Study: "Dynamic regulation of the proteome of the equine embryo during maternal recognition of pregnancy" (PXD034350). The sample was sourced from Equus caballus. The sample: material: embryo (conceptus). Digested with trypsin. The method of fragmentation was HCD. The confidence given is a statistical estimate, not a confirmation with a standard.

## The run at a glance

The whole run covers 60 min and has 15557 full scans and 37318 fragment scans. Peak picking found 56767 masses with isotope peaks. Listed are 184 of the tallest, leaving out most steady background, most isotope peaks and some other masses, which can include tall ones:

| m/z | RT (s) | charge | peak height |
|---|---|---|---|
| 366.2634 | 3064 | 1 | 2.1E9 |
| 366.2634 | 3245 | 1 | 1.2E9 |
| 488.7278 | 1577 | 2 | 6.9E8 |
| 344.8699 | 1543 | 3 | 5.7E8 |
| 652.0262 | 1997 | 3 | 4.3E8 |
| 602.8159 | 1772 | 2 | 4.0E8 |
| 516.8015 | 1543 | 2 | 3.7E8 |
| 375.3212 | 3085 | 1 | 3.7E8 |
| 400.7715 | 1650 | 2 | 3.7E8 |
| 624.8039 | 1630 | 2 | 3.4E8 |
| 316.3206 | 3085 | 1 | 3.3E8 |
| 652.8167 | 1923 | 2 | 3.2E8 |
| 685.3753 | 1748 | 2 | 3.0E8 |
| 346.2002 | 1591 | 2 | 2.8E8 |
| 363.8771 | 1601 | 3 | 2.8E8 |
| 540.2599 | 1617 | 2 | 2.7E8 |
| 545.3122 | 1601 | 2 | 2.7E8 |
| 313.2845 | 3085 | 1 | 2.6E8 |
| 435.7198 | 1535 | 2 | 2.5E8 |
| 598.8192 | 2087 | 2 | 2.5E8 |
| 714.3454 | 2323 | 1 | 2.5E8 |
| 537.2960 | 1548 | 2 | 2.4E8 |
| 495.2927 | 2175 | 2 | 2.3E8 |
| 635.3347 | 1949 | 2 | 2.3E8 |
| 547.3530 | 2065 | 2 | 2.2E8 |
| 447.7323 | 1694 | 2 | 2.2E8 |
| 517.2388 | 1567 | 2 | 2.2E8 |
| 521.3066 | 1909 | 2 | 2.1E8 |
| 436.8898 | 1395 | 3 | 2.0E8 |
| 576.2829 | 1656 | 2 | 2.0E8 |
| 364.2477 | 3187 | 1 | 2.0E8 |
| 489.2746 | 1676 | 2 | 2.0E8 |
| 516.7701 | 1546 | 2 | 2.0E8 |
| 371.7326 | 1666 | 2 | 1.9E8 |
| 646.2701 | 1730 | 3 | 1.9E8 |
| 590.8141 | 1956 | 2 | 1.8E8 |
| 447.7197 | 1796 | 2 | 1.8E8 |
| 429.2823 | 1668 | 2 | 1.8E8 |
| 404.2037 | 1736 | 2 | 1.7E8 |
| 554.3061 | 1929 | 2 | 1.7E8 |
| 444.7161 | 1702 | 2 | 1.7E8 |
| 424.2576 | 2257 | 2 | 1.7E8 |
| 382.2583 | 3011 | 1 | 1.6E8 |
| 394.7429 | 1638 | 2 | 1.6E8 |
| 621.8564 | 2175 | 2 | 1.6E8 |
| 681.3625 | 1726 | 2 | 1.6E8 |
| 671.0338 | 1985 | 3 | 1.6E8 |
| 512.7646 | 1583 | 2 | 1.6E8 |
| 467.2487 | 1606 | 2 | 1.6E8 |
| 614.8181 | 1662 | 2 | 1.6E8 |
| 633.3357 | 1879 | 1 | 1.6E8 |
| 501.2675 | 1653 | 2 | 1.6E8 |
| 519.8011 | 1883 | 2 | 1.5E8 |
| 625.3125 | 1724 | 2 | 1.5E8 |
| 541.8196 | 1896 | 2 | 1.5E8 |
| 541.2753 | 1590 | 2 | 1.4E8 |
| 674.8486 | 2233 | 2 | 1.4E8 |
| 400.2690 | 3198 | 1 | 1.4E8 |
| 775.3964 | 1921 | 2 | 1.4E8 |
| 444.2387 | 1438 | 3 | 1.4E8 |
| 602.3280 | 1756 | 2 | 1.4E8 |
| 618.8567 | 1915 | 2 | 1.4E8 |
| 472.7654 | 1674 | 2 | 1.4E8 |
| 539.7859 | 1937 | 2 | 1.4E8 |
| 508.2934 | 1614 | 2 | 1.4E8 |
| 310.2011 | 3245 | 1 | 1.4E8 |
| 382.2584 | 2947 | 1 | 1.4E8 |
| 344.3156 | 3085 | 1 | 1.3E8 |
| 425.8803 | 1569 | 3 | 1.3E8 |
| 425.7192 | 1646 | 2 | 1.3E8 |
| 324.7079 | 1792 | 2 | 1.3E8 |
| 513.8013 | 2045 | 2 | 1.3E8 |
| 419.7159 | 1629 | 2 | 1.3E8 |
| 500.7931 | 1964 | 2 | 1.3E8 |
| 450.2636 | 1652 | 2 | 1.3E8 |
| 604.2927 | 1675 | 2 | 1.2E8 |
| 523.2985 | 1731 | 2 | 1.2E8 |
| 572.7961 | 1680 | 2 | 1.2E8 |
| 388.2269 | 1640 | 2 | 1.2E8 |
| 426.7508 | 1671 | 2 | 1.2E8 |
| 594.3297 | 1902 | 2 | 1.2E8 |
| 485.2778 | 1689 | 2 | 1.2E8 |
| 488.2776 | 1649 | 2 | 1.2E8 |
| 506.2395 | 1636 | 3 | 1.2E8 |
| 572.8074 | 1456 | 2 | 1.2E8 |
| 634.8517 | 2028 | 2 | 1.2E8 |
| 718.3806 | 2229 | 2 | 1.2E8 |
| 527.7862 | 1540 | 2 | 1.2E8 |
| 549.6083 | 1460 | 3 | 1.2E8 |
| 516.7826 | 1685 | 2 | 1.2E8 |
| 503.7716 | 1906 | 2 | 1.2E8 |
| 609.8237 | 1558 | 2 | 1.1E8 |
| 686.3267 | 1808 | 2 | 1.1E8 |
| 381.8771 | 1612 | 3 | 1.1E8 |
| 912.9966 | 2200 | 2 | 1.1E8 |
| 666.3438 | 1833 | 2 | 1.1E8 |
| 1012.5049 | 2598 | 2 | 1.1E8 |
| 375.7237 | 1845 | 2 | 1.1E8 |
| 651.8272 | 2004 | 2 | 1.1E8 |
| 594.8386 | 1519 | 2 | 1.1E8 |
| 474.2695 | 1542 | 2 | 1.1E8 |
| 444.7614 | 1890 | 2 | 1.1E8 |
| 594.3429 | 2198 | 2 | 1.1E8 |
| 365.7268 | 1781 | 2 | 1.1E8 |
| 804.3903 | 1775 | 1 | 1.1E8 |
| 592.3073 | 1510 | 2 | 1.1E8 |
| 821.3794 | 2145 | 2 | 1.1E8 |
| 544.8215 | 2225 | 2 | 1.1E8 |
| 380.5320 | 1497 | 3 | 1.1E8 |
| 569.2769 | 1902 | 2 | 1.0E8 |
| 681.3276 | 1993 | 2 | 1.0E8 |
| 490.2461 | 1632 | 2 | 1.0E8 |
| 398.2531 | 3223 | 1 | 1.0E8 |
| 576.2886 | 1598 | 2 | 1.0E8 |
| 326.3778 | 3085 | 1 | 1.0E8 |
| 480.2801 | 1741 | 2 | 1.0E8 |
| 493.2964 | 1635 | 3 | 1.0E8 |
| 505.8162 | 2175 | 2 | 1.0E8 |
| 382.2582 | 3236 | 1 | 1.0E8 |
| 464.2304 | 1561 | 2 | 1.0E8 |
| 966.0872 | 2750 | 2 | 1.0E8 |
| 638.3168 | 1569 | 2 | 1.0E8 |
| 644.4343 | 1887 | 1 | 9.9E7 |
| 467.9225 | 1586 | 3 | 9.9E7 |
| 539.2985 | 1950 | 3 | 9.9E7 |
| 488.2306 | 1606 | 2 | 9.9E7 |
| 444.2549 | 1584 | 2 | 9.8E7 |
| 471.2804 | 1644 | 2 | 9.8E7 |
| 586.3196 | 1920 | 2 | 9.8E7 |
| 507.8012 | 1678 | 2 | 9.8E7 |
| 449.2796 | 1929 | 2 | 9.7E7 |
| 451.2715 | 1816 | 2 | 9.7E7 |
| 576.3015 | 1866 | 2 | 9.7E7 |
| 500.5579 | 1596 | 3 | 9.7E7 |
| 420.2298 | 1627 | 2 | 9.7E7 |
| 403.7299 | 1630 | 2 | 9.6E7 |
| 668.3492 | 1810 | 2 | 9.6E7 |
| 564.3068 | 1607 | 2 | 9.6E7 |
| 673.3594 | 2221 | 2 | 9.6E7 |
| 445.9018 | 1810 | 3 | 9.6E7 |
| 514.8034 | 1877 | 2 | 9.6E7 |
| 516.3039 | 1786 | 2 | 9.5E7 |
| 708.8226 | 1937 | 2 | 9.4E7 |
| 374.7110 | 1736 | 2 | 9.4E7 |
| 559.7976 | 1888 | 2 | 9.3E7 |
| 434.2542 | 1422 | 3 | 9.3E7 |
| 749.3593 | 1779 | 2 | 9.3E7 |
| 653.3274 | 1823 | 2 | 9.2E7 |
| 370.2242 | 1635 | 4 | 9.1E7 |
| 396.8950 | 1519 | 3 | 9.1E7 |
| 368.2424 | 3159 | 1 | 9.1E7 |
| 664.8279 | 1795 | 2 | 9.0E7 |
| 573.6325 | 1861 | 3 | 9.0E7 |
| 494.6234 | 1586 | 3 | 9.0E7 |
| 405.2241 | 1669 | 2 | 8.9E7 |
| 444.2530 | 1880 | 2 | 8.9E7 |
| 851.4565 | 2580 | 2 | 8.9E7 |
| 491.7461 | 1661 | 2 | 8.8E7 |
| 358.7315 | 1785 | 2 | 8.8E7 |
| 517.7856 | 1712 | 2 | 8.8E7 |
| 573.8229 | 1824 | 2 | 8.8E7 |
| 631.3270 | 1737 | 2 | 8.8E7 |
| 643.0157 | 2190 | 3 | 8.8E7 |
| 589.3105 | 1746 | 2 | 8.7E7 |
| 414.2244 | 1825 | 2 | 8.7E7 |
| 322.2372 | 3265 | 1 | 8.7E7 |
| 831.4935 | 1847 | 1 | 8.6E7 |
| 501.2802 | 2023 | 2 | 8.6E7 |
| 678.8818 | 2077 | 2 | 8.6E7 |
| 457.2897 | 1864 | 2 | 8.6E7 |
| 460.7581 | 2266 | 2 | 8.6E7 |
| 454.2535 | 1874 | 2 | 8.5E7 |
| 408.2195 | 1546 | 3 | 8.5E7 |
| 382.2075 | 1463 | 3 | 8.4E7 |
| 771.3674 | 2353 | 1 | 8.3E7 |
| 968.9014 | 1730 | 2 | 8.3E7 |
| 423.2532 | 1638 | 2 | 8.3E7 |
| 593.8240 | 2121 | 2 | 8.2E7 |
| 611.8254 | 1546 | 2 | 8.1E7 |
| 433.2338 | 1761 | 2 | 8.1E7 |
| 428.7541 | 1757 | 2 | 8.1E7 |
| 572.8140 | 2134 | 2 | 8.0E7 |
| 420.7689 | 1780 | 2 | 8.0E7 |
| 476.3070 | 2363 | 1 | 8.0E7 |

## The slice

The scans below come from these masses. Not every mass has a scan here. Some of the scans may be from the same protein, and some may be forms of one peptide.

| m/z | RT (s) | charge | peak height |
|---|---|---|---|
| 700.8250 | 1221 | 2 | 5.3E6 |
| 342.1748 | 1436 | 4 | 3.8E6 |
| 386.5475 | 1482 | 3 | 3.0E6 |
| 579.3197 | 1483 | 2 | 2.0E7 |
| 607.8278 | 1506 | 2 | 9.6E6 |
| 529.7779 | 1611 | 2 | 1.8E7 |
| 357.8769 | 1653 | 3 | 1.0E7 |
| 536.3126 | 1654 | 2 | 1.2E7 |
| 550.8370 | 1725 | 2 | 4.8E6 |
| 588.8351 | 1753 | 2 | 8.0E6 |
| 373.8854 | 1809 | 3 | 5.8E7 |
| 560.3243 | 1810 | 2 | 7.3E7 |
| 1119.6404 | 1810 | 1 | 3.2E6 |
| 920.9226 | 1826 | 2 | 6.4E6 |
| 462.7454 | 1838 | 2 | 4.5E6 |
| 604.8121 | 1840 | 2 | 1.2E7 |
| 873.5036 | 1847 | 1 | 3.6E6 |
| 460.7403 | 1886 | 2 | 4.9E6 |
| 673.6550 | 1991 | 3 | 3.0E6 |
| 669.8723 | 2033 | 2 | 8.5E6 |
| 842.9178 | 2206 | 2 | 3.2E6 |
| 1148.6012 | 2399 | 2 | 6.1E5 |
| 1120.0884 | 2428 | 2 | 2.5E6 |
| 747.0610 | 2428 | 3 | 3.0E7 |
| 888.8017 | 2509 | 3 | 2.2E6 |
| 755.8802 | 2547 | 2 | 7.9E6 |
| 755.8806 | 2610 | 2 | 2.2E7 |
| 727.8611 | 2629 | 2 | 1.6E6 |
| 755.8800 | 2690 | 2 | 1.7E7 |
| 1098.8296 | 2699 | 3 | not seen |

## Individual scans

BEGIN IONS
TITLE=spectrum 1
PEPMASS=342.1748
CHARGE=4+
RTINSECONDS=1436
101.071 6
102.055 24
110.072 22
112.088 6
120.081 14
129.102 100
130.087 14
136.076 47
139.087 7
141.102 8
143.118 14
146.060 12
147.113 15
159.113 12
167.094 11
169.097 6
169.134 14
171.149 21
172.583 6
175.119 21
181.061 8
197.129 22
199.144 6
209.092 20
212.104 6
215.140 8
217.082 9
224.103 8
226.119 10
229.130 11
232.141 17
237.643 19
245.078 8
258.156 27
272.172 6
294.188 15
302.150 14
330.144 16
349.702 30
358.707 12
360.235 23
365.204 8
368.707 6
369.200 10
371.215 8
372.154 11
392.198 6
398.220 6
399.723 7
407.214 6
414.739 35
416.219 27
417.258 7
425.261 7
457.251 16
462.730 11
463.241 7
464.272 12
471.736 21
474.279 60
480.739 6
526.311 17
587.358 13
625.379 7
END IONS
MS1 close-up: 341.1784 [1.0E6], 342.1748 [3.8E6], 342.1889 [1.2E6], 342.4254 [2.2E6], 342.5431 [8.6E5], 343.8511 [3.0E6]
Leading candidate: NKYEDEINK(cam)R 75%
Protein: Keratin, type II cytoskeletal 8 (KRT8, F6WKL7) (or a close relative), if the peptide is right
What each peak is: 175.119 y1 | 360.235 y2 | 474.279 y3 | 237.643 y3++ | 587.358 y4 | 294.188 y4++ | 358.707 y5++ | 416.219 y6++ | 480.739 y7++ | 457.251 y3-NH3 | 229.130 y3-NH3++ | 349.702 y5-H2O++ | 407.214 y6-H2O++ | 471.736 y7-H2O++ | 226.119 b2-NH3 | 102.055 Imm-E | 112.088 Imm-R-NH3 | 136.076 Imm-Y

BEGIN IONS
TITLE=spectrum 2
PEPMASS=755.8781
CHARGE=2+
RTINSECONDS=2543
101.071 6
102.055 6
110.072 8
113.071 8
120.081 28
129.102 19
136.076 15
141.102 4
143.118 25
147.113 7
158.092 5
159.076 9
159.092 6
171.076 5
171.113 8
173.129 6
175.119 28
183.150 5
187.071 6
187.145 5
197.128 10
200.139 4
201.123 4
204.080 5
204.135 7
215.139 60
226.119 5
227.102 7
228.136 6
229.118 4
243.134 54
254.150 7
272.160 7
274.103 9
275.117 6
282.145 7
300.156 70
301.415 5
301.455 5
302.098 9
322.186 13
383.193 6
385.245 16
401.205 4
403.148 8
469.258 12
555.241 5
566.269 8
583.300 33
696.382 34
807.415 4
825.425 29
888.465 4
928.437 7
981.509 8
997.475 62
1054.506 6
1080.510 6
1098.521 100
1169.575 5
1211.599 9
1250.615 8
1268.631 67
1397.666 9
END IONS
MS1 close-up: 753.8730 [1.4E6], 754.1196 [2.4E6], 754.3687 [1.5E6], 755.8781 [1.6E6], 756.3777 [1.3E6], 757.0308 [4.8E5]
Leading candidate: LEGLTD(cam)EINFFR 75%
Protein: Keratin, type II cytoskeletal 8 (KRT8, F6WKL7) (or a close relative), if the peptide is right
What each peak is: 175.119 y1 | 322.186 y2 | 469.258 y3 | 583.300 y4 | 696.382 y5 | 825.425 y6 | 997.475 y7 | 1098.521 y8 | 1211.599 y9 | 1268.631 y10 | 1397.666 y11 | 243.134 b2 | 300.156 b3 | 158.092 y1-NH3 | 566.269 y4-NH3 | 807.415 y6-H2O | 1080.510 y8-H2O | 1250.615 y10-H2O | 282.145 b3-H2O | 215.139 a2 | 272.160 a3 | 143.118 internal GL-CO | 159.076 internal EG-CO | 171.113 internal GL | 187.071 internal EG | 200.139 internal IN-CO | 228.136 internal IN | 274.103 internal TD(cam) | 302.098 internal D(cam)E | 401.205 internal EGLT | 403.148 internal TD(cam)E | 102.055 Imm-E | 120.081 Imm-F

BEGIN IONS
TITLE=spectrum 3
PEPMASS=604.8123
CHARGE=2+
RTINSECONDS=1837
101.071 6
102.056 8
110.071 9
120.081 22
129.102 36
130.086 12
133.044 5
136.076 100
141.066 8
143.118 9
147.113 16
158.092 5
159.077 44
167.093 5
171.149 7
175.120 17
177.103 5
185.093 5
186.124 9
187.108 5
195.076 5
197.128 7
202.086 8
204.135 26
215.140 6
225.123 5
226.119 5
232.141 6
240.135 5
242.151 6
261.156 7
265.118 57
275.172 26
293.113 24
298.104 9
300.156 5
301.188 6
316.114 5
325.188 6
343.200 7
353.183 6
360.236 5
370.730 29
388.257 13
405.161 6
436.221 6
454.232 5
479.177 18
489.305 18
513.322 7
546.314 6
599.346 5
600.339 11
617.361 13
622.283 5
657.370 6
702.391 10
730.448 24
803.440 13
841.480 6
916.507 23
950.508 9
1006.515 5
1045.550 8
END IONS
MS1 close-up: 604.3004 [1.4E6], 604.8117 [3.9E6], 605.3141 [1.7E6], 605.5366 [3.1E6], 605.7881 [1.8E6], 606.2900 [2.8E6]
Leading candidate: YEE(cam)LQTLAGK 90%
Protein: Keratin, type II cytoskeletal 8 (KRT8, F6WKL7) (or a close relative)
What each peak is: 147.113 y1 | 204.135 y2 | 275.172 y3 | 388.257 y4 | 489.305 y5 | 617.361 y6 | 730.448 y7 | 916.507 y8 | 1045.550 y9 | 293.113 b2 | 479.177 b3 | 129.102 y1-H2O | 130.086 y1-NH3 | 186.124 y2-H2O | 187.108 y2-NH3 | 599.346 y6-H2O | 600.339 y6-NH3 | 265.118 a2 | 197.128 internal TL-H2O | 215.140 internal TL | 242.151 internal LQ | 298.104 internal EE(cam)-H2O | 300.156 internal E(cam)L | 316.114 internal EE(cam) | 325.188 internal LQT-H2O | 343.200 internal LQT | 101.071 Imm-Q | 102.056 Imm-E | 136.076 Imm-Y

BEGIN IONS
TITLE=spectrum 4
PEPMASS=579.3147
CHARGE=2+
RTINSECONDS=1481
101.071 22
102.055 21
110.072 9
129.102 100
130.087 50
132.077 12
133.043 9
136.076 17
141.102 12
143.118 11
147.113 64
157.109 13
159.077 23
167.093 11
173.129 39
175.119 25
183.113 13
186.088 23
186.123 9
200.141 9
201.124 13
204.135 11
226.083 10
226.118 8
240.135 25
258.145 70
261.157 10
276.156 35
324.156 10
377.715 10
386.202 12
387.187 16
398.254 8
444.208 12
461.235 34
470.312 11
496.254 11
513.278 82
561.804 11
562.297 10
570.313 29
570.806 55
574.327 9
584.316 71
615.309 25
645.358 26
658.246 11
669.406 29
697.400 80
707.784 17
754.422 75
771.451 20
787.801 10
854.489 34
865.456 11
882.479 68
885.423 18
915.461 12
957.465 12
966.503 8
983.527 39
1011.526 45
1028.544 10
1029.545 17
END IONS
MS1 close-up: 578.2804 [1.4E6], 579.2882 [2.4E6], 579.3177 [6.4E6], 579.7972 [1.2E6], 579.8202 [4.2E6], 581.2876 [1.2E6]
Leading candidate: RQLDALGQEK 99%
Protein: Keratin, type II cytoskeletal 8 (KRT8, F6WKL7) (or a close relative)
What each peak is: 147.113 y1 | 276.156 y2 | 461.235 y4 | 645.358 y6 | 398.254 b3 | 513.278 b4 | 584.316 b5 | 697.400 b6 | 754.422 b7 | 377.715 b7++ | 882.479 b8 | 1011.526 b9 | 129.102 y1-H2O | 130.087 y1-NH3 | 258.145 y2-H2O | 386.202 y3-H2O | 387.187 y3-NH3 | 444.208 y4-NH3 | 496.254 b4-NH3 | 865.456 b8-NH3 | 669.406 a6 | 854.489 a8 | 983.527 a9 | 570.313 prec-H2O++ | 570.806 prec-NH3++ | 186.088 internal GQ | 101.071 Imm-Q | 102.055 Imm-E

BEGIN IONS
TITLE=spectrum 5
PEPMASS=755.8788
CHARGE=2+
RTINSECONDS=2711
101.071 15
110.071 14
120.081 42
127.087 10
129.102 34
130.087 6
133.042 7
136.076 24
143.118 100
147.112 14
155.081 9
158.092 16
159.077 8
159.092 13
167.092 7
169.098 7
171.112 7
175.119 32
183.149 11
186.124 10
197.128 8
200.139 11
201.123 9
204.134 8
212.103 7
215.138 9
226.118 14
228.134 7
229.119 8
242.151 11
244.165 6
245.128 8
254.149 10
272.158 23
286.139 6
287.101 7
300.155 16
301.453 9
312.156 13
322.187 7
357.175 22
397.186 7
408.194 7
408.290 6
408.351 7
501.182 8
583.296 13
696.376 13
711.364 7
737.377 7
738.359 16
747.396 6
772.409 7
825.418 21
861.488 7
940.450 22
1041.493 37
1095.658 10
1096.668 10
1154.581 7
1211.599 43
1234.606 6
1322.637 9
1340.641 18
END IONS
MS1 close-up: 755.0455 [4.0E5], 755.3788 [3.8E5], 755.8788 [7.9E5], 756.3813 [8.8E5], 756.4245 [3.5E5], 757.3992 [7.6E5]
Leading candidate: (cam)-LEGLTDEINFFR 80%
Protein: Keratin, type II cytoskeletal 8 (KRT8, F6WKL7) (or a close relative), if the peptide is right
What each peak is: 175.119 y1 | 322.187 y2 | 583.296 y4 | 696.376 y5 | 825.418 y6 | 940.450 y7 | 1041.493 y8 | 1154.581 y9 | 1211.599 y10 | 1340.641 y11 | 171.112 b1 | 300.155 b2 | 357.175 b3 | 158.092 y1-NH3 | 1322.637 y11-H2O | 143.118 a1 | 272.158 a2 | 197.128 internal LT-H2O | 200.139 internal IN-CO | 215.138 internal LT | 228.134 internal IN | 120.081 Imm-F

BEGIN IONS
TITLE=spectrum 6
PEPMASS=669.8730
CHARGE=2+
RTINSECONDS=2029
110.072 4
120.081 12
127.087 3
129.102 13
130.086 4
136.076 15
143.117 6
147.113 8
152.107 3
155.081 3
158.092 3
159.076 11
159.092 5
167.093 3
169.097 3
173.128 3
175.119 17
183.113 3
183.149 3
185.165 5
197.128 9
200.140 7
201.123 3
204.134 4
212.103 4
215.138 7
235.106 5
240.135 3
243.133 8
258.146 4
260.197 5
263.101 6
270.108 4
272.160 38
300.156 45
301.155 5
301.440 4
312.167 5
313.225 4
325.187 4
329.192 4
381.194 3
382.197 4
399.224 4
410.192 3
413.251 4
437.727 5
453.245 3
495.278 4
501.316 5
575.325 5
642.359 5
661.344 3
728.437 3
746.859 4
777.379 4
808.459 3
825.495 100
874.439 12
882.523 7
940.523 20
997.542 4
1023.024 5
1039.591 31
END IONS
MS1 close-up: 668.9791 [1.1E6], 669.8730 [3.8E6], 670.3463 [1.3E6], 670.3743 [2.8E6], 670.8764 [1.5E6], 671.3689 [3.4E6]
Leading candidate: LE(cam)VDPNIQVVR 45%; else (cam)-LEVDPNIQVVR 30%
Same sequence; the site is what is uncertain.
Protein: Keratin, type II cytoskeletal 8 (KRT8, F6WKL7) (or a close relative), if the peptide is right
What each peak is (first sequence): 175.119 y1 | 501.316 y4 | 728.437 y6 | 825.495 y7 | 413.251 y7++ | 940.523 y8 | 1039.591 y9 | 300.156 b2 | 399.224 b3 | 158.092 y1-NH3 | 272.160 a2 | 212.103 internal PN | 325.187 internal PNI | 453.245 internal PNIQ

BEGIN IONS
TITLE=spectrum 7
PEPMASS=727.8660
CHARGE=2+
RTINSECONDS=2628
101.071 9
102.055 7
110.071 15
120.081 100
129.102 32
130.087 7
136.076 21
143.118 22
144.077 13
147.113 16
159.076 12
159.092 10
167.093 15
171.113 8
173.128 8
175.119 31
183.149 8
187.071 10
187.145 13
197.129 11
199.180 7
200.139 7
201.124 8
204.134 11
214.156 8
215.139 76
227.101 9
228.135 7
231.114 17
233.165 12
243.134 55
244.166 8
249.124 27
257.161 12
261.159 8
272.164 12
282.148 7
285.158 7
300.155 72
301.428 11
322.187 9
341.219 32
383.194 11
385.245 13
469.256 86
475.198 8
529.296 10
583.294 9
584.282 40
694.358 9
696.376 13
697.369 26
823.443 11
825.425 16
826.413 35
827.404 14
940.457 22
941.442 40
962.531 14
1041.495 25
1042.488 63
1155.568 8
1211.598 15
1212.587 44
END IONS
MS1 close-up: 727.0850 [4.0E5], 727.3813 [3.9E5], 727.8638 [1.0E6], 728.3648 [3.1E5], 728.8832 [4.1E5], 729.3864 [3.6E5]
Leading candidate: LEGLTDEIN(deam)FFR 99%
Protein: Keratin, type II cytoskeletal 8 (KRT8, F6WKL7) (or a close relative)
What each peak is: 175.119 y1 | 322.187 y2 | 469.256 y3 | 584.282 y4 | 697.369 y5 | 826.413 y6 | 941.442 y7 | 1042.488 y8 | 1155.568 y9 | 1212.587 y10 | 243.134 b2 | 300.155 b3 | 282.148 b3-H2O | 215.139 a2 | 272.164 a3 | 143.118 internal GL-CO | 159.076 internal EG-CO | 171.113 internal GL | 187.071 internal EG | 102.055 Imm-E | 120.081 Imm-F

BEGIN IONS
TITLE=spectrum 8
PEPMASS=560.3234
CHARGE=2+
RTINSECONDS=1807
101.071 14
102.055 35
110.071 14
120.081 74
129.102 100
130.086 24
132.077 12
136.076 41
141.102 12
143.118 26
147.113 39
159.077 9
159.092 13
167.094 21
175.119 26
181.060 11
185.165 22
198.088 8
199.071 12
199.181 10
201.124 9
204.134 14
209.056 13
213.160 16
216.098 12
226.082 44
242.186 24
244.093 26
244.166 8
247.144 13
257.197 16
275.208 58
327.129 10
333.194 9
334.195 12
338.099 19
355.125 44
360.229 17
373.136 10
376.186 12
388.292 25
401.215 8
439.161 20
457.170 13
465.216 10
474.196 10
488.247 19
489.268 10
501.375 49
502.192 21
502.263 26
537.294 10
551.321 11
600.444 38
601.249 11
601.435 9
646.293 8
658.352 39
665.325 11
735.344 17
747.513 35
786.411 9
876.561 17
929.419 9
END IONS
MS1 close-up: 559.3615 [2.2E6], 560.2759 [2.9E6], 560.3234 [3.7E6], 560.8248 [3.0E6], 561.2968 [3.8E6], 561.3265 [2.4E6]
Leading candidate: ENEFVLIKK 98%
Protein: Keratin, type II cytoskeletal 8 (KRT8, F6WKL7) (or a close relative)
What each peak is: 147.113 y1 | 275.208 y2 | 388.292 y3 | 501.375 y4 | 600.444 y5 | 747.513 y6 | 876.561 y7 | 244.093 b2 | 373.136 b3 | 129.102 y1-H2O | 130.086 y1-NH3 | 257.197 y2-H2O | 226.082 b2-H2O | 355.125 b3-H2O | 502.192 b4-H2O | 102.055 a1 | 216.098 a2 | 551.321 prec-H2O++ | 185.165 internal VL-CO | 213.160 internal VL | 242.186 internal IK | 247.144 internal FV | 360.229 internal FVL | 376.186 internal EFV | 489.268 internal EFVL | 120.081 Imm-F

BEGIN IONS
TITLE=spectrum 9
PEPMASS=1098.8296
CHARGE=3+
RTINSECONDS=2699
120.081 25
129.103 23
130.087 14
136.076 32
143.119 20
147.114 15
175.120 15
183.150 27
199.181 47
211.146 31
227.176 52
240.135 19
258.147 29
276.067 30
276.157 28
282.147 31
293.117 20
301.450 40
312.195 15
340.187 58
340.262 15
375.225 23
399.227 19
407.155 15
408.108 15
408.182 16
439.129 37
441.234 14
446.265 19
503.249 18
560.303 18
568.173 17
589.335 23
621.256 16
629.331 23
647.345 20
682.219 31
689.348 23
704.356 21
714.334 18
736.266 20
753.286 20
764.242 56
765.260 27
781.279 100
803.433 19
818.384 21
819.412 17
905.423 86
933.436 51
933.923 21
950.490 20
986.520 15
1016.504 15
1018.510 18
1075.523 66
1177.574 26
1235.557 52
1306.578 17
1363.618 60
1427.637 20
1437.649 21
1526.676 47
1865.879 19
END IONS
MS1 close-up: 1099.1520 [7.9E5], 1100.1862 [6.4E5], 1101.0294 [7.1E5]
Leading candidate: C(cam)DYENVPTTVFTPLEYGAC(cam)GLSEENAVEK as its M+2 isotope 99%
Protein: Thioredoxin reductase 1, cytoplasmic (TXNRD1, A0A9L0S254)
What each peak is: 147.114 y1 | 276.157 y2 | 375.225 y3 | 446.265 y4 | 560.303 y5 | 689.348 y6 | 818.384 y7 | 905.423 y8 | 1018.510 y9 | 1075.523 y10 | 1235.557 y11 | 1306.578 y12 | 1363.618 y13 | 1526.676 y14 | 1865.879 y17 | 933.436 y17++ | 276.067 b2 | 439.129 b3 | 568.173 b4 | 682.219 b5 | 781.279 b6 | 1427.637 b12 | 129.103 y1-H2O | 130.087 y1-NH3 | 258.147 y2-H2O | 764.242 b6-NH3 | 753.286 a6 | 183.150 internal PL-CO | 211.146 internal PL | 293.117 internal YE | 312.195 internal TPL | 340.187 internal PLE | 399.227 internal VPTT | 407.155 internal YEN | 441.234 internal TPLE | 503.249 internal PLEY | 647.345 internal PTTVFT | 120.081 Imm-F | 136.076 Imm-Y

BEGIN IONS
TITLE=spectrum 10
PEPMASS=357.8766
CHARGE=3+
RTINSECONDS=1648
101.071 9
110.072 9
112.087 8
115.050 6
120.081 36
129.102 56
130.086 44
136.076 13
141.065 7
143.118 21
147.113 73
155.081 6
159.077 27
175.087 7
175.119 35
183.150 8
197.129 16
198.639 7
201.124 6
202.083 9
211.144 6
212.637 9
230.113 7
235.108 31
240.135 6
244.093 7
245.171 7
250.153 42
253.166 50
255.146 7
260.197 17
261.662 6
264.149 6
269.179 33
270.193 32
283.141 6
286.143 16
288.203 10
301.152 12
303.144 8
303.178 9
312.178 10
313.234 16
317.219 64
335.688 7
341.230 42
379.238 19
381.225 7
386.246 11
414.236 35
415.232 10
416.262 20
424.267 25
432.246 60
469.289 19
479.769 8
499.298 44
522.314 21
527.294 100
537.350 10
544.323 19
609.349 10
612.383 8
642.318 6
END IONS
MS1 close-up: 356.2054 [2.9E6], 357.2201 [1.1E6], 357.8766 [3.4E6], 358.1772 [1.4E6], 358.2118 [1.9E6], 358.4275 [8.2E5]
Leading candidate: LRAE(cam)IDGLK 90%
Protein: Keratin, type II cytoskeletal 8 (KRT8, F6WKL7) (or a close relative)
What each peak is: 147.113 y1 | 260.197 y2 | 317.219 y3 | 432.246 y4 | 479.769 y8++ | 270.193 b2 | 341.230 b3 | 527.294 b4 | 264.149 b4++ | 129.102 y1-H2O | 130.086 y1-NH3 | 414.236 y4-H2O | 253.166 b2-NH3 | 255.146 b4-H2O++ | 312.178 b5-NH3++ | 313.234 a3 | 499.298 a4 | 112.087 Imm-R-NH3

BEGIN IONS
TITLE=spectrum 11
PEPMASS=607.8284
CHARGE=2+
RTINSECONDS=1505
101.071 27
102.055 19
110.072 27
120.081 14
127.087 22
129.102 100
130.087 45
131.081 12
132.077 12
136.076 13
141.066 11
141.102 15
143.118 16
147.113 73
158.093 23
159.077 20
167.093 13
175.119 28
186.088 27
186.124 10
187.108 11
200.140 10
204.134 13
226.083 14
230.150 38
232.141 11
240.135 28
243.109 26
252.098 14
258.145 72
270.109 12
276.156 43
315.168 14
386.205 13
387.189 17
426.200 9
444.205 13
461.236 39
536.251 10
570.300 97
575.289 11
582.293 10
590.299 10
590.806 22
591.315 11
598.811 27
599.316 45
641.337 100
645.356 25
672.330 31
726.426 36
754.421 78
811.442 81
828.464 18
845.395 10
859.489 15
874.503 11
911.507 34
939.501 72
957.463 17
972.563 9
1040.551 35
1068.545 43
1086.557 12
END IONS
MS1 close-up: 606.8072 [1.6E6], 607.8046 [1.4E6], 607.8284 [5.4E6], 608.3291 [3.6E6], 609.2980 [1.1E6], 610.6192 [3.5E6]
Relative to scan 4, this peptide measures about 57.03 Da heavier. Recurring here: that scan's y1, y2, y4 and y6. Shifted by that mass: scan 4's b4 to 570.300, b5 to 641.337, b6 to 754.421, b7 to 811.442, b8 to 939.501.
Leading candidate: (cam)-RQLDALGQEK 50%; else RQLD(cam)ALGQEK 20%
Same sequence; the site is what is uncertain.
Protein: Keratin, type II cytoskeletal 8 (KRT8, F6WKL7) (or a close relative), if the peptide is right
What each peak is (first sequence): 147.113 y1 | 276.156 y2 | 461.236 y4 | 645.356 y6 | 570.300 b4 | 641.337 b5 | 754.421 b6 | 811.442 b7 | 939.501 b8 | 1068.545 b9 | 129.102 y1-H2O | 130.087 y1-NH3 | 258.145 y2-H2O | 386.205 y3-H2O | 387.189 y3-NH3 | 444.205 y4-NH3 | 726.426 a6 | 911.507 a8 | 1040.551 a9 | 599.316 prec-NH3++ | 158.093 internal GQ-CO | 186.088 internal GQ | 101.071 Imm-Q | 102.055 Imm-E

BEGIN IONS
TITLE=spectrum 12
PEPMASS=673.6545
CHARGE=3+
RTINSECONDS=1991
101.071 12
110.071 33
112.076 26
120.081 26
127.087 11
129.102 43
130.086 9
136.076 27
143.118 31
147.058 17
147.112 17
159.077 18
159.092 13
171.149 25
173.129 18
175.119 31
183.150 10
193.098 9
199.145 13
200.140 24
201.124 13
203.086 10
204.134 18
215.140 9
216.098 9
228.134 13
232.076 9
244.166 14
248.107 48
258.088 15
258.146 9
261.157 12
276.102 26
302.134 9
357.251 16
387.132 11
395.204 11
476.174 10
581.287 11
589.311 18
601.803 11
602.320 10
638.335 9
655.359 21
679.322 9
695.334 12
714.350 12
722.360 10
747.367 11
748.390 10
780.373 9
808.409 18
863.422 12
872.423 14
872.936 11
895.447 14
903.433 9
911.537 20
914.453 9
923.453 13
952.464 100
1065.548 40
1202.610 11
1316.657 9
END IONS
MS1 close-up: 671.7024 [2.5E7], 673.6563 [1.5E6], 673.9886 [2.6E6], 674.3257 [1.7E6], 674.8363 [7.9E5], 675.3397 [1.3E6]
Leading candidate: (carb)-MTEAVQNHIGSLNWGYR 85%
Protein: Thioredoxin reductase 1, cytoplasmic (TXNRD1, A0A9L0S254)
What each peak is: 175.119 y1 | 395.204 y3 | 581.287 y4 | 695.334 y5 | 808.409 y6 | 895.447 y7 | 952.464 y8 | 1065.548 y9 | 1202.610 y10 | 601.803 y10++ | 1316.657 y11 | 872.423 y15++ | 276.102 b2 | 476.174 b4 | 714.350 y12-NH3++ | 863.422 y15-H2O++ | 914.453 y16-NH3++ | 258.088 b2-H2O | 387.132 b3-H2O | 147.058 a1 | 248.107 a2 | 173.129 internal SL-CO | 200.140 internal VQ-CO | 201.124 internal SL | 228.134 internal VQ | 258.146 internal IGS | 302.134 internal TEA | 101.071 Imm-Q | 110.071 Imm-H | 136.076 Imm-Y | 159.092 Imm-W

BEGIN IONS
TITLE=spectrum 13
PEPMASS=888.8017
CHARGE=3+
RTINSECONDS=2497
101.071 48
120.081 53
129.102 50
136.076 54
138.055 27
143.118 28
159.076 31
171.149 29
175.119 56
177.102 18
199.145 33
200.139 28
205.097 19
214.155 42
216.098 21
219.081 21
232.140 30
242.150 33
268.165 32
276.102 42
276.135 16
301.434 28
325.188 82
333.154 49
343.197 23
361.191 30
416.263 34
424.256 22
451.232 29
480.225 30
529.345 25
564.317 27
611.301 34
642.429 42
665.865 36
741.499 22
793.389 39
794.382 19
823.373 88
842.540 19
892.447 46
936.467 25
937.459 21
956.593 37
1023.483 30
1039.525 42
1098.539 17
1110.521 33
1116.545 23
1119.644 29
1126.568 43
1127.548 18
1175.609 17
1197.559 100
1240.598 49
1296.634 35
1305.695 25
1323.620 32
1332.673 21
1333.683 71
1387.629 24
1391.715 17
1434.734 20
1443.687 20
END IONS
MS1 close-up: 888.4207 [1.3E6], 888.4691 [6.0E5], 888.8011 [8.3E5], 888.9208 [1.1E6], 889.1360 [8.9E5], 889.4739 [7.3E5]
Leading candidate: VVAQSTKGDETIEGEYNTVLLAIGR as its M+1 isotope 99%
Protein: Thioredoxin reductase 1, cytoplasmic (TXNRD1, A0A9L0S254)
What each peak is: 175.119 y1 | 232.140 y2 | 416.263 y4 | 529.345 y5 | 642.429 y6 | 741.499 y7 | 842.540 y8 | 956.593 y9 | 1119.644 y10 | 1305.695 y12 | 1434.734 y13 | 1039.525 y19++ | 199.145 b2 | 1116.545 b11 | 1098.539 b11-H2O | 171.149 a2 | 242.150 internal AIG | 101.071 Imm-Q | 136.076 Imm-Y

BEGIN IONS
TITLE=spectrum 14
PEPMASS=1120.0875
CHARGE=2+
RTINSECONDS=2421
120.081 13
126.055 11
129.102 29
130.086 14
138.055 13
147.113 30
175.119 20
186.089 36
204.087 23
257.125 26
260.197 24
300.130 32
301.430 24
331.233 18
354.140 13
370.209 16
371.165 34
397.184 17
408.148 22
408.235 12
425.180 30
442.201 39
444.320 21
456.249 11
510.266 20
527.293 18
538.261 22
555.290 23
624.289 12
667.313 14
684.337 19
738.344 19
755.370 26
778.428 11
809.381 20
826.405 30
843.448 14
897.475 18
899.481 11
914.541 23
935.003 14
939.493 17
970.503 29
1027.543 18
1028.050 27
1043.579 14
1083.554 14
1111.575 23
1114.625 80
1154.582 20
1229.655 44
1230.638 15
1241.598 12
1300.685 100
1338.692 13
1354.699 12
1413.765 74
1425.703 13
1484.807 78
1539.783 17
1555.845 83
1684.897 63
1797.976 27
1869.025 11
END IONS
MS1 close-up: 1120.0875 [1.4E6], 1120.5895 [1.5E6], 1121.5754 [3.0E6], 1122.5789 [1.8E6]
Leading candidate: GQNAALEAAIADAEQRGELAIK 99%
Protein: Keratin, type II cytoskeletal 8 (KRT8, F6WKL7) (or a close relative)
What each peak is: 147.113 y1 | 260.197 y2 | 331.233 y3 | 444.320 y4 | 914.541 y8 | 1043.579 y9 | 1114.625 y10 | 1229.655 y11 | 1300.685 y12 | 1413.765 y13 | 1484.807 y14 | 1555.845 y15 | 778.428 y15++ | 1684.897 y16 | 1797.976 y17 | 899.481 y17++ | 1869.025 y18 | 935.003 y18++ | 1027.543 y20++ | 186.089 b2 | 300.130 b3 | 371.165 b4 | 442.201 b5 | 555.290 b6 | 684.337 b7 | 755.370 b8 | 826.405 b9 | 939.493 b10 | 129.102 y1-H2O | 130.086 y1-NH3 | 354.140 b4-NH3 | 425.180 b5-NH3 | 538.261 b6-NH3 | 667.313 b7-NH3 | 738.344 b8-NH3 | 809.381 b9-NH3 | 527.293 a6 | 1111.575 prec-NH3++ | 257.125 internal NAA | 370.209 internal NAAL | 1028.050 y20++ M+1

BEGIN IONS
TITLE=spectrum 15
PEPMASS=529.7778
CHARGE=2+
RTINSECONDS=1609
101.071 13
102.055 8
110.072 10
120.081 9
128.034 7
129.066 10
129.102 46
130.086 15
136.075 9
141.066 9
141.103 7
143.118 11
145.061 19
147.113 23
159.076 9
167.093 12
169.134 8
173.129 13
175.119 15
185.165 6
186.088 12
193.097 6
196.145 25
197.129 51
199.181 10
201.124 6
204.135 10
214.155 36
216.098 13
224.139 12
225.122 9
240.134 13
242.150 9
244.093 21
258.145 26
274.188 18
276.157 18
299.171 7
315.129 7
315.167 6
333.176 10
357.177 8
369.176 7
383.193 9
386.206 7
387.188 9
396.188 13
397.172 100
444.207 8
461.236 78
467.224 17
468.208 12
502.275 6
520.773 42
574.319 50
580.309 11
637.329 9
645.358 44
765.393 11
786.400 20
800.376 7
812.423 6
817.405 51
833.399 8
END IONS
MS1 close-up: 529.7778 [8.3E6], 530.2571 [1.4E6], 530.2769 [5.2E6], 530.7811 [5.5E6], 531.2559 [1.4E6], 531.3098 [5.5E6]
Relative to scan 4, this peptide measures about 99.07 Da lighter. Recurring here: that scan's y1, y2, y4 and y6.
Leading candidate: QLD(cam)ALGQEK 75%
Protein: Keratin, type II cytoskeletal 8 (KRT8, F6WKL7) (or a close relative), if the peptide is right
What each peak is: 147.113 y1 | 276.157 y2 | 461.236 y4 | 574.319 y5 | 645.358 y6 | 817.405 y7 | 242.150 b2 | 129.102 y1-H2O | 130.086 y1-NH3 | 258.145 y2-H2O | 387.188 y3-NH3 | 444.207 y4-NH3 | 800.376 y7-NH3 | 224.139 b2-H2O | 225.122 b2-NH3 | 396.188 b3-H2O | 397.172 b3-NH3 | 467.224 b4-H2O | 468.208 b4-NH3 | 580.309 b5-H2O | 637.329 b6-H2O | 765.393 b7-H2O | 101.071 a1 | 214.155 a2 | 386.206 a3 | 520.773 prec-H2O++ | 186.088 internal GQ | 216.098 internal D(cam)A-CO | 244.093 internal D(cam)A | 299.171 internal LGQ | 315.129 internal GQE | 357.177 internal LD(cam)A | 102.055 Imm-E

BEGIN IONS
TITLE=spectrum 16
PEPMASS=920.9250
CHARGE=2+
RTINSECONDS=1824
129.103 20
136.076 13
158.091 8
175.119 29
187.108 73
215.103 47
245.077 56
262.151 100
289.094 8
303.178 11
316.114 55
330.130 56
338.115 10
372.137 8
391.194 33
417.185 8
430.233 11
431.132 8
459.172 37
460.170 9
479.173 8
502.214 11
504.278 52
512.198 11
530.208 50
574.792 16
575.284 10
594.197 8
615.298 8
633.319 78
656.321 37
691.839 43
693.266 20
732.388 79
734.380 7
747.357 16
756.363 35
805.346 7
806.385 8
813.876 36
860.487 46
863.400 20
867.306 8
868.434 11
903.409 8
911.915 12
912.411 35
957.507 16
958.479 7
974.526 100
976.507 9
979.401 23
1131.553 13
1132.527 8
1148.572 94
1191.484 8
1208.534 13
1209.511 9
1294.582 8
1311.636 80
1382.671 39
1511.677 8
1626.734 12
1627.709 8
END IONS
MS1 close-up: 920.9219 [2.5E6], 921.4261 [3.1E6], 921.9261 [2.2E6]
Leading candidate: unassigned

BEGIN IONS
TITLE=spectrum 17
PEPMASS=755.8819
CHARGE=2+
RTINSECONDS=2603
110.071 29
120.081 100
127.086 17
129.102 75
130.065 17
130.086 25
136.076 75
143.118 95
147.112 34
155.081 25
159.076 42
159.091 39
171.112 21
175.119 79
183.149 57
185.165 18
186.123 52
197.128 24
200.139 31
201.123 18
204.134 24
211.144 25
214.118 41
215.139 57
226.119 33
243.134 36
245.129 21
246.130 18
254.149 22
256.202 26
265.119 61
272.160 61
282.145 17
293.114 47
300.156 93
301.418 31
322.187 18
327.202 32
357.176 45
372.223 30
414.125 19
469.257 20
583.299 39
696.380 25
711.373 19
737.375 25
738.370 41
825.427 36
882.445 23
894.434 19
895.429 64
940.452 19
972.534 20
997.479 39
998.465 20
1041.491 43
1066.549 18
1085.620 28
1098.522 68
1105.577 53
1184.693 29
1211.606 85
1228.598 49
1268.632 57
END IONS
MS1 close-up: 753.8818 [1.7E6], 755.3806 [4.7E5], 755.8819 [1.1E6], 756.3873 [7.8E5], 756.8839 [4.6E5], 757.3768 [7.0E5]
Leading candidate: LEGLTD(cam)EINFFR 40%; else LEGLTDE(cam)INFFR 15%; else (cam)-LEGLTDEINFFR 10%
Same sequence; the site is what is uncertain.
Protein: Keratin, type II cytoskeletal 8 (KRT8, F6WKL7) (or a close relative), if the peptide is right
What each peak is (first sequence): 175.119 y1 | 322.187 y2 | 469.257 y3 | 583.299 y4 | 696.380 y5 | 825.427 y6 | 997.479 y7 | 1098.522 y8 | 1211.606 y9 | 1268.632 y10 | 243.134 b2 | 300.156 b3 | 282.145 b3-H2O | 215.139 a2 | 272.160 a3 | 357.176 internal EIN | 120.081 Imm-F

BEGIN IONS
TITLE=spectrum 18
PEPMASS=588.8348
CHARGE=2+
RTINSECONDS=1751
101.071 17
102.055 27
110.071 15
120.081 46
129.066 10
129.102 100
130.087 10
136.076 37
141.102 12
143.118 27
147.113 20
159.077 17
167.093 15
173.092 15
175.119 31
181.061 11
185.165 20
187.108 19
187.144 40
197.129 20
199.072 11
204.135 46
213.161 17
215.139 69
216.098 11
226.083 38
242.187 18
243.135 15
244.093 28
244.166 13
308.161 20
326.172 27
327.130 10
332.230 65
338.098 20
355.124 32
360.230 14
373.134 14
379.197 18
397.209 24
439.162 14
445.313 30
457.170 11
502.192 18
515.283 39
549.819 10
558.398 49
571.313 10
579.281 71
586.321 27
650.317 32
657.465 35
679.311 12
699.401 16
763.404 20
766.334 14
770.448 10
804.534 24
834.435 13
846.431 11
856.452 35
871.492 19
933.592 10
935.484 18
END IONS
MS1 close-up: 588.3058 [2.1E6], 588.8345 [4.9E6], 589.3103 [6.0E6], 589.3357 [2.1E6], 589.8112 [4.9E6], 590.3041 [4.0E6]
Compared with scan 8, the neutral mass is about 57.02 Da heavier. Recurring here: that scan's b2, b3 and y1. Moved by the same mass: scan 8's y2 to 332.230, y3 to 445.313, y4 to 558.398, y5 to 657.465, y6 to 804.534.
Leading candidate: ENEFVLIK(cam)K 70%; else ENEFVLLK(cam)K 5%
The sequence fits with Ile and with Leu.
Protein: Keratin, type II cytoskeletal 8 (KRT8, F6WKL7) (or a close relative), if the peptide is right
What each peak is (first sequence): 147.113 y1 | 332.230 y2 | 445.313 y3 | 558.398 y4 | 657.465 y5 | 804.534 y6 | 244.093 b2 | 373.134 b3 | 129.102 y1-H2O | 130.087 y1-NH3 | 226.083 b2-H2O | 355.124 b3-H2O | 502.192 b4-H2O | 102.055 a1 | 216.098 a2 | 360.230 internal FVL | 120.081 Imm-F

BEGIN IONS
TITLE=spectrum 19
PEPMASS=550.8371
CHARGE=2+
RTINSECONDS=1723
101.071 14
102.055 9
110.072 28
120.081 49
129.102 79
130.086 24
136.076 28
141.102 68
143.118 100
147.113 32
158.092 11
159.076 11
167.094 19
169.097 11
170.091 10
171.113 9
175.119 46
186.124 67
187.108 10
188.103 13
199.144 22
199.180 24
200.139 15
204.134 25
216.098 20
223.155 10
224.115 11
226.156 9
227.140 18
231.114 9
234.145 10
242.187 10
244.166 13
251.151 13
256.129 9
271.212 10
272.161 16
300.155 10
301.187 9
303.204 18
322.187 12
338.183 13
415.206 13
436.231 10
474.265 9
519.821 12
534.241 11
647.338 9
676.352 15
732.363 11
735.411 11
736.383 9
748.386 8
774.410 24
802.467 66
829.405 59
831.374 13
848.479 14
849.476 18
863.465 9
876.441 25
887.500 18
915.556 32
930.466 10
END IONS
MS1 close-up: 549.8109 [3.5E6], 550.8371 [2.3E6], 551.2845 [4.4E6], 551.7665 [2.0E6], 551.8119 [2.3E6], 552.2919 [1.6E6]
Leading candidate: (cam)-KIGLETVGVK 20%; else K(cam)IGLETVGVK 20%
Same sequence; the site is what is uncertain.
Protein: Thioredoxin reductase 1, cytoplasmic (TXNRD1, A0A9L0S254), if the peptide is right
What each peak is (first sequence): 147.113 y1 | 303.204 y3 | 802.467 y8 | 915.556 y9 | 186.124 b1 | 129.102 y1-H2O | 130.086 y1-NH3 | 271.212 a2 | 102.055 Imm-E

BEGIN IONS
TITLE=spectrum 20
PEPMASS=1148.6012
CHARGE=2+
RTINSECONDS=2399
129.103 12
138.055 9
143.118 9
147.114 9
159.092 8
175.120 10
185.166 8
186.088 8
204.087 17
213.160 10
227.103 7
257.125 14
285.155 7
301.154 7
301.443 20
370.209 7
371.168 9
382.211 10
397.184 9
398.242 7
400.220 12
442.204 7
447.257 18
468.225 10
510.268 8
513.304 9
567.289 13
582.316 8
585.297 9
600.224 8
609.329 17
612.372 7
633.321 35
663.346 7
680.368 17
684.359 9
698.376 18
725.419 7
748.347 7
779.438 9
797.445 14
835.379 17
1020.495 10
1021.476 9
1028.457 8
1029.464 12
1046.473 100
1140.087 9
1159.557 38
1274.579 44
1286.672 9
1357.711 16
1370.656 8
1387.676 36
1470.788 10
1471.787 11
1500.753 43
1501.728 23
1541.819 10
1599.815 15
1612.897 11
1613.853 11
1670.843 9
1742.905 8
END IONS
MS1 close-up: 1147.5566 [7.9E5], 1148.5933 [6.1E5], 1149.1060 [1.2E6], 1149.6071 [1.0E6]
Leading candidate: GQNAALEAAIAD(cam)AEQRGELAIK 15%; else GQNAALEAAIADAE(cam)QRGELAIK 15%; else GQNAALEAAIADAEQRGE(cam)LAIK 10%
Same sequence; the site is what is uncertain.
Protein: Keratin, type II cytoskeletal 8 (KRT8, F6WKL7) (or a close relative), if the peptide is right
What each peak is (first sequence): 147.114 y1 | 1286.672 y11 | 1357.711 y12 | 1470.788 y13 | 1541.819 y14 | 1612.897 y15 | 186.088 b2 | 371.168 b4 | 442.204 b5 | 129.103 y1-H2O | 612.372 y6-H2O | 1140.087 prec-NH3++ | 1471.787 y13 M+1

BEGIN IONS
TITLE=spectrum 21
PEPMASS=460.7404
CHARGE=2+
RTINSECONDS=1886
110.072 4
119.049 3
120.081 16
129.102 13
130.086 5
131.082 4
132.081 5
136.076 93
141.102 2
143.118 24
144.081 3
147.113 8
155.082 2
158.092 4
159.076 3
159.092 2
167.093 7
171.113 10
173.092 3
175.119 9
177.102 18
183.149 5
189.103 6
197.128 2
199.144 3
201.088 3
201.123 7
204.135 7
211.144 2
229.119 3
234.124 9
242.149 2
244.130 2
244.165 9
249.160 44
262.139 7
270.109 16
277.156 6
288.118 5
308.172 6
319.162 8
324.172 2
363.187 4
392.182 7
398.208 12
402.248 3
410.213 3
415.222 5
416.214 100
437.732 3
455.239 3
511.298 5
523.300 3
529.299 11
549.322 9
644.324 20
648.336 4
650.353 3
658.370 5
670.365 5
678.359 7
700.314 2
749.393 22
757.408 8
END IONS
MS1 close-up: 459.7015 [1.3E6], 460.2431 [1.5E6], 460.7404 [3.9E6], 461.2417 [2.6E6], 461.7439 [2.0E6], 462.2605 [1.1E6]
Leading candidate: YLDIPGDK 99%
Protein: Thioredoxin reductase 1, cytoplasmic (TXNRD1, A0A9L0S254)
What each peak is: 147.113 y1 | 262.139 y2 | 319.162 y3 | 416.214 y4 | 529.299 y5 | 644.324 y6 | 757.408 y7 | 277.156 b2 | 392.182 b3 | 129.102 y1-H2O | 130.086 y1-NH3 | 244.130 y2-H2O | 398.208 y4-H2O | 249.160 a2 | 155.082 internal PG | 183.149 internal IP-CO | 201.123 internal LD-CO | 211.144 internal IP | 229.119 internal LD | 270.109 internal PGD | 136.076 Imm-Y

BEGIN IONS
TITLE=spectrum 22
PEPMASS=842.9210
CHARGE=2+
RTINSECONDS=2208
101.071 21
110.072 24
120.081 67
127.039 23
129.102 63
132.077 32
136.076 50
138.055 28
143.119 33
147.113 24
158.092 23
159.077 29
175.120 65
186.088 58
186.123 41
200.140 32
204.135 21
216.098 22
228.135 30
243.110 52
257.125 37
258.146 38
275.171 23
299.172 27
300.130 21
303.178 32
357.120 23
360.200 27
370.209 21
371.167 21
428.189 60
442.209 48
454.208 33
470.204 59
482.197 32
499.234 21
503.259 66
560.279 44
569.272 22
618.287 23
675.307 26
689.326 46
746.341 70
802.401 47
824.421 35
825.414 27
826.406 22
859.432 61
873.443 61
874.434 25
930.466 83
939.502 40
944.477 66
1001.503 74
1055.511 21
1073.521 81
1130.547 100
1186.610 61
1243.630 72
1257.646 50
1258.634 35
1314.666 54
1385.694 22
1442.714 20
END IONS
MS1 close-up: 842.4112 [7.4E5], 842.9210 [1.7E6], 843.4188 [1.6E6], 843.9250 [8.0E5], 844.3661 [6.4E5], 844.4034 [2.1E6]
Leading candidate: GQNAALEAAIAD(cam)AEQR 35%; else GQNAALEAAIADAE(cam)QR 35%
Same sequence; the site is what is uncertain.
Protein: Keratin, type II cytoskeletal 8 (KRT8, F6WKL7) (or a close relative), if the peptide is right
What each peak is (first sequence): 175.120 y1 | 303.178 y2 | 503.259 y4 | 675.307 y5 | 746.341 y6 | 859.432 y7 | 930.466 y8 | 1001.503 y9 | 1130.547 y10 | 1243.630 y11 | 1314.666 y12 | 1385.694 y13 | 186.088 b2 | 300.130 b3 | 371.167 b4 | 442.209 b5 | 826.406 b9 | 158.092 a2 | 257.125 internal NAA | 370.209 internal NAAL | 101.071 Imm-Q

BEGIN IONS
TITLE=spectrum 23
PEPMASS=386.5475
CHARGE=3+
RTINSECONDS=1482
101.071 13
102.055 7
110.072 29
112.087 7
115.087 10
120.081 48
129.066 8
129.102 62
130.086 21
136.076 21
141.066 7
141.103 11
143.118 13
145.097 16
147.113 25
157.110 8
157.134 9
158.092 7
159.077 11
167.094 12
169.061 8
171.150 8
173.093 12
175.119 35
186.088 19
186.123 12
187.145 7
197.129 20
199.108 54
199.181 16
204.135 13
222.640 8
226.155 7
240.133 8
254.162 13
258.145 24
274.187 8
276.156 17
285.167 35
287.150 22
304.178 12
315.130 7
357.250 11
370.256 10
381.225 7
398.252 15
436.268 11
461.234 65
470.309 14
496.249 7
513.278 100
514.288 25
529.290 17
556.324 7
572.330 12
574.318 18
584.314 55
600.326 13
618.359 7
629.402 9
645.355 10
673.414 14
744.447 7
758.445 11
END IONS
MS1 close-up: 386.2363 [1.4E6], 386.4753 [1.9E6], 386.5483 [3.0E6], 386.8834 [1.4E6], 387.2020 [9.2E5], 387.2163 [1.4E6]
Same neutral mass as scan 4, in a different charge state and at about the same time. The peaks in common include that scan's b3, b4, b5, y1, y2, y4 and y6.
Leading candidate: RQLDALGQEK 99%
Protein: Keratin, type II cytoskeletal 8 (KRT8, F6WKL7) (or a close relative)
What each peak is: 147.113 y1 | 276.156 y2 | 461.234 y4 | 574.318 y5 | 645.355 y6 | 285.167 b2 | 398.252 b3 | 513.278 b4 | 584.314 b5 | 129.102 y1-H2O | 130.086 y1-NH3 | 258.145 y2-H2O | 381.225 b3-NH3 | 496.249 b4-NH3 | 370.256 a3 | 556.324 a5 | 315.130 internal GQE | 101.071 Imm-Q | 102.055 Imm-E | 112.087 Imm-R-NH3

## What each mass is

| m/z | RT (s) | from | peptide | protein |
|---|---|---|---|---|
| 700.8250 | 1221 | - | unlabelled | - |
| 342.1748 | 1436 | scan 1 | NKYEDEINK(cam)R (uncertain) | KRT8 (or a close relative), if the peptide is right |
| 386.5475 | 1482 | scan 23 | RQLDALGQEK | KRT8 (or a close relative) |
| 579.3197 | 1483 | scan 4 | RQLDALGQEK | KRT8 (or a close relative) |
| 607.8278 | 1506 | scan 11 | (cam)-RQLDALGQEK (uncertain) | KRT8 (or a close relative), if the peptide is right |
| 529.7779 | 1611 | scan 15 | QLD(cam)ALGQEK (uncertain) | KRT8 (or a close relative), if the peptide is right |
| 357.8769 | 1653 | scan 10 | LRAE(cam)IDGLK | KRT8 (or a close relative) |
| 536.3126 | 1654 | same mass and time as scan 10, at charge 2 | LRAE(cam)IDGLK | KRT8 (or a close relative) |
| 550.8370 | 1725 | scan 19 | (cam)-KIGLETVGVK (only a guess) | TXNRD1, if the peptide is right |
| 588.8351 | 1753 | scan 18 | ENEFVLIK(cam)K (uncertain) | KRT8 (or a close relative), if the peptide is right |
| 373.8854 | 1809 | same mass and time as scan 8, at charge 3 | ENEFVLIKK | KRT8 (or a close relative) |
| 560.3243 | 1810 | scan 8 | ENEFVLIKK | KRT8 (or a close relative) |
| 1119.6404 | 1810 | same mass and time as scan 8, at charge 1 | ENEFVLIKK | KRT8 (or a close relative) |
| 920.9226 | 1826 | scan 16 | unlabelled | - |
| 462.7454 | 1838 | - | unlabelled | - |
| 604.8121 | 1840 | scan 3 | YEE(cam)LQTLAGK | KRT8 (or a close relative) |
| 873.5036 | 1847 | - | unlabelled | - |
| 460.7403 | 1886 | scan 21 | YLDIPGDK | TXNRD1 |
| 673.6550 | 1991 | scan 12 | (carb)-MTEAVQNHIGSLNWGYR | TXNRD1 |
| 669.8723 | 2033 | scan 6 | LE(cam)VDPNIQVVR (only a guess) | KRT8 (or a close relative), if the peptide is right |
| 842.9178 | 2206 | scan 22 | GQNAALEAAIAD(cam)AEQR (only a guess) | KRT8 (or a close relative), if the peptide is right |
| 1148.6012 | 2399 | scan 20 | GQNAALEAAIAD(cam)AEQRGELAIK (only a guess) | KRT8 (or a close relative), if the peptide is right |
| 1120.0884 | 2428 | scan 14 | GQNAALEAAIADAEQRGELAIK | KRT8 (or a close relative) |
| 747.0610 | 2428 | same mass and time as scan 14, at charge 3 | GQNAALEAAIADAEQRGELAIK | KRT8 (or a close relative) |
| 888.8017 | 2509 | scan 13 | VVAQSTKGDETIEGEYNTVLLAIGR as its M+1 isotope | TXNRD1 |
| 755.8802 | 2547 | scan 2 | LEGLTD(cam)EINFFR (uncertain) | KRT8 (or a close relative), if the peptide is right |
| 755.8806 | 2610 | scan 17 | LEGLTD(cam)EINFFR (only a guess) | KRT8 (or a close relative), if the peptide is right |
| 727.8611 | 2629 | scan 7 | LEGLTDEIN(deam)FFR | KRT8 (or a close relative) |
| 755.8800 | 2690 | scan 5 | (cam)-LEGLTDEINFFR (uncertain) | KRT8 (or a close relative), if the peptide is right |
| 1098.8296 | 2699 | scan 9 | C(cam)DYENVPTTVFTPLEYGAC(cam)GLSEENAVEK as its M+2 isotope | TXNRD1 |

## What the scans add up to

- Scans 3, 4, 7, 8, 10, 14 and 23: 6 peptides of Keratin, type II cytoskeletal 8 (KRT8, F6WKL7). These scans cover residues 155-164, 196-204, 220-231, 292-301 and 323-353 of its 492 residues. Scans 1, 2, 5, 6, 11, 15, 17, 18, 20 and 22 may belong here too.
- Scans 9, 12, 13 and 21: 4 peptides of Thioredoxin reductase 1, cytoplasmic (TXNRD1, A0A9L0S254). These scans cover residues 215-231, 281-288, 383-407 and 479-507 of its 601 residues. Scan 19 may belong here too.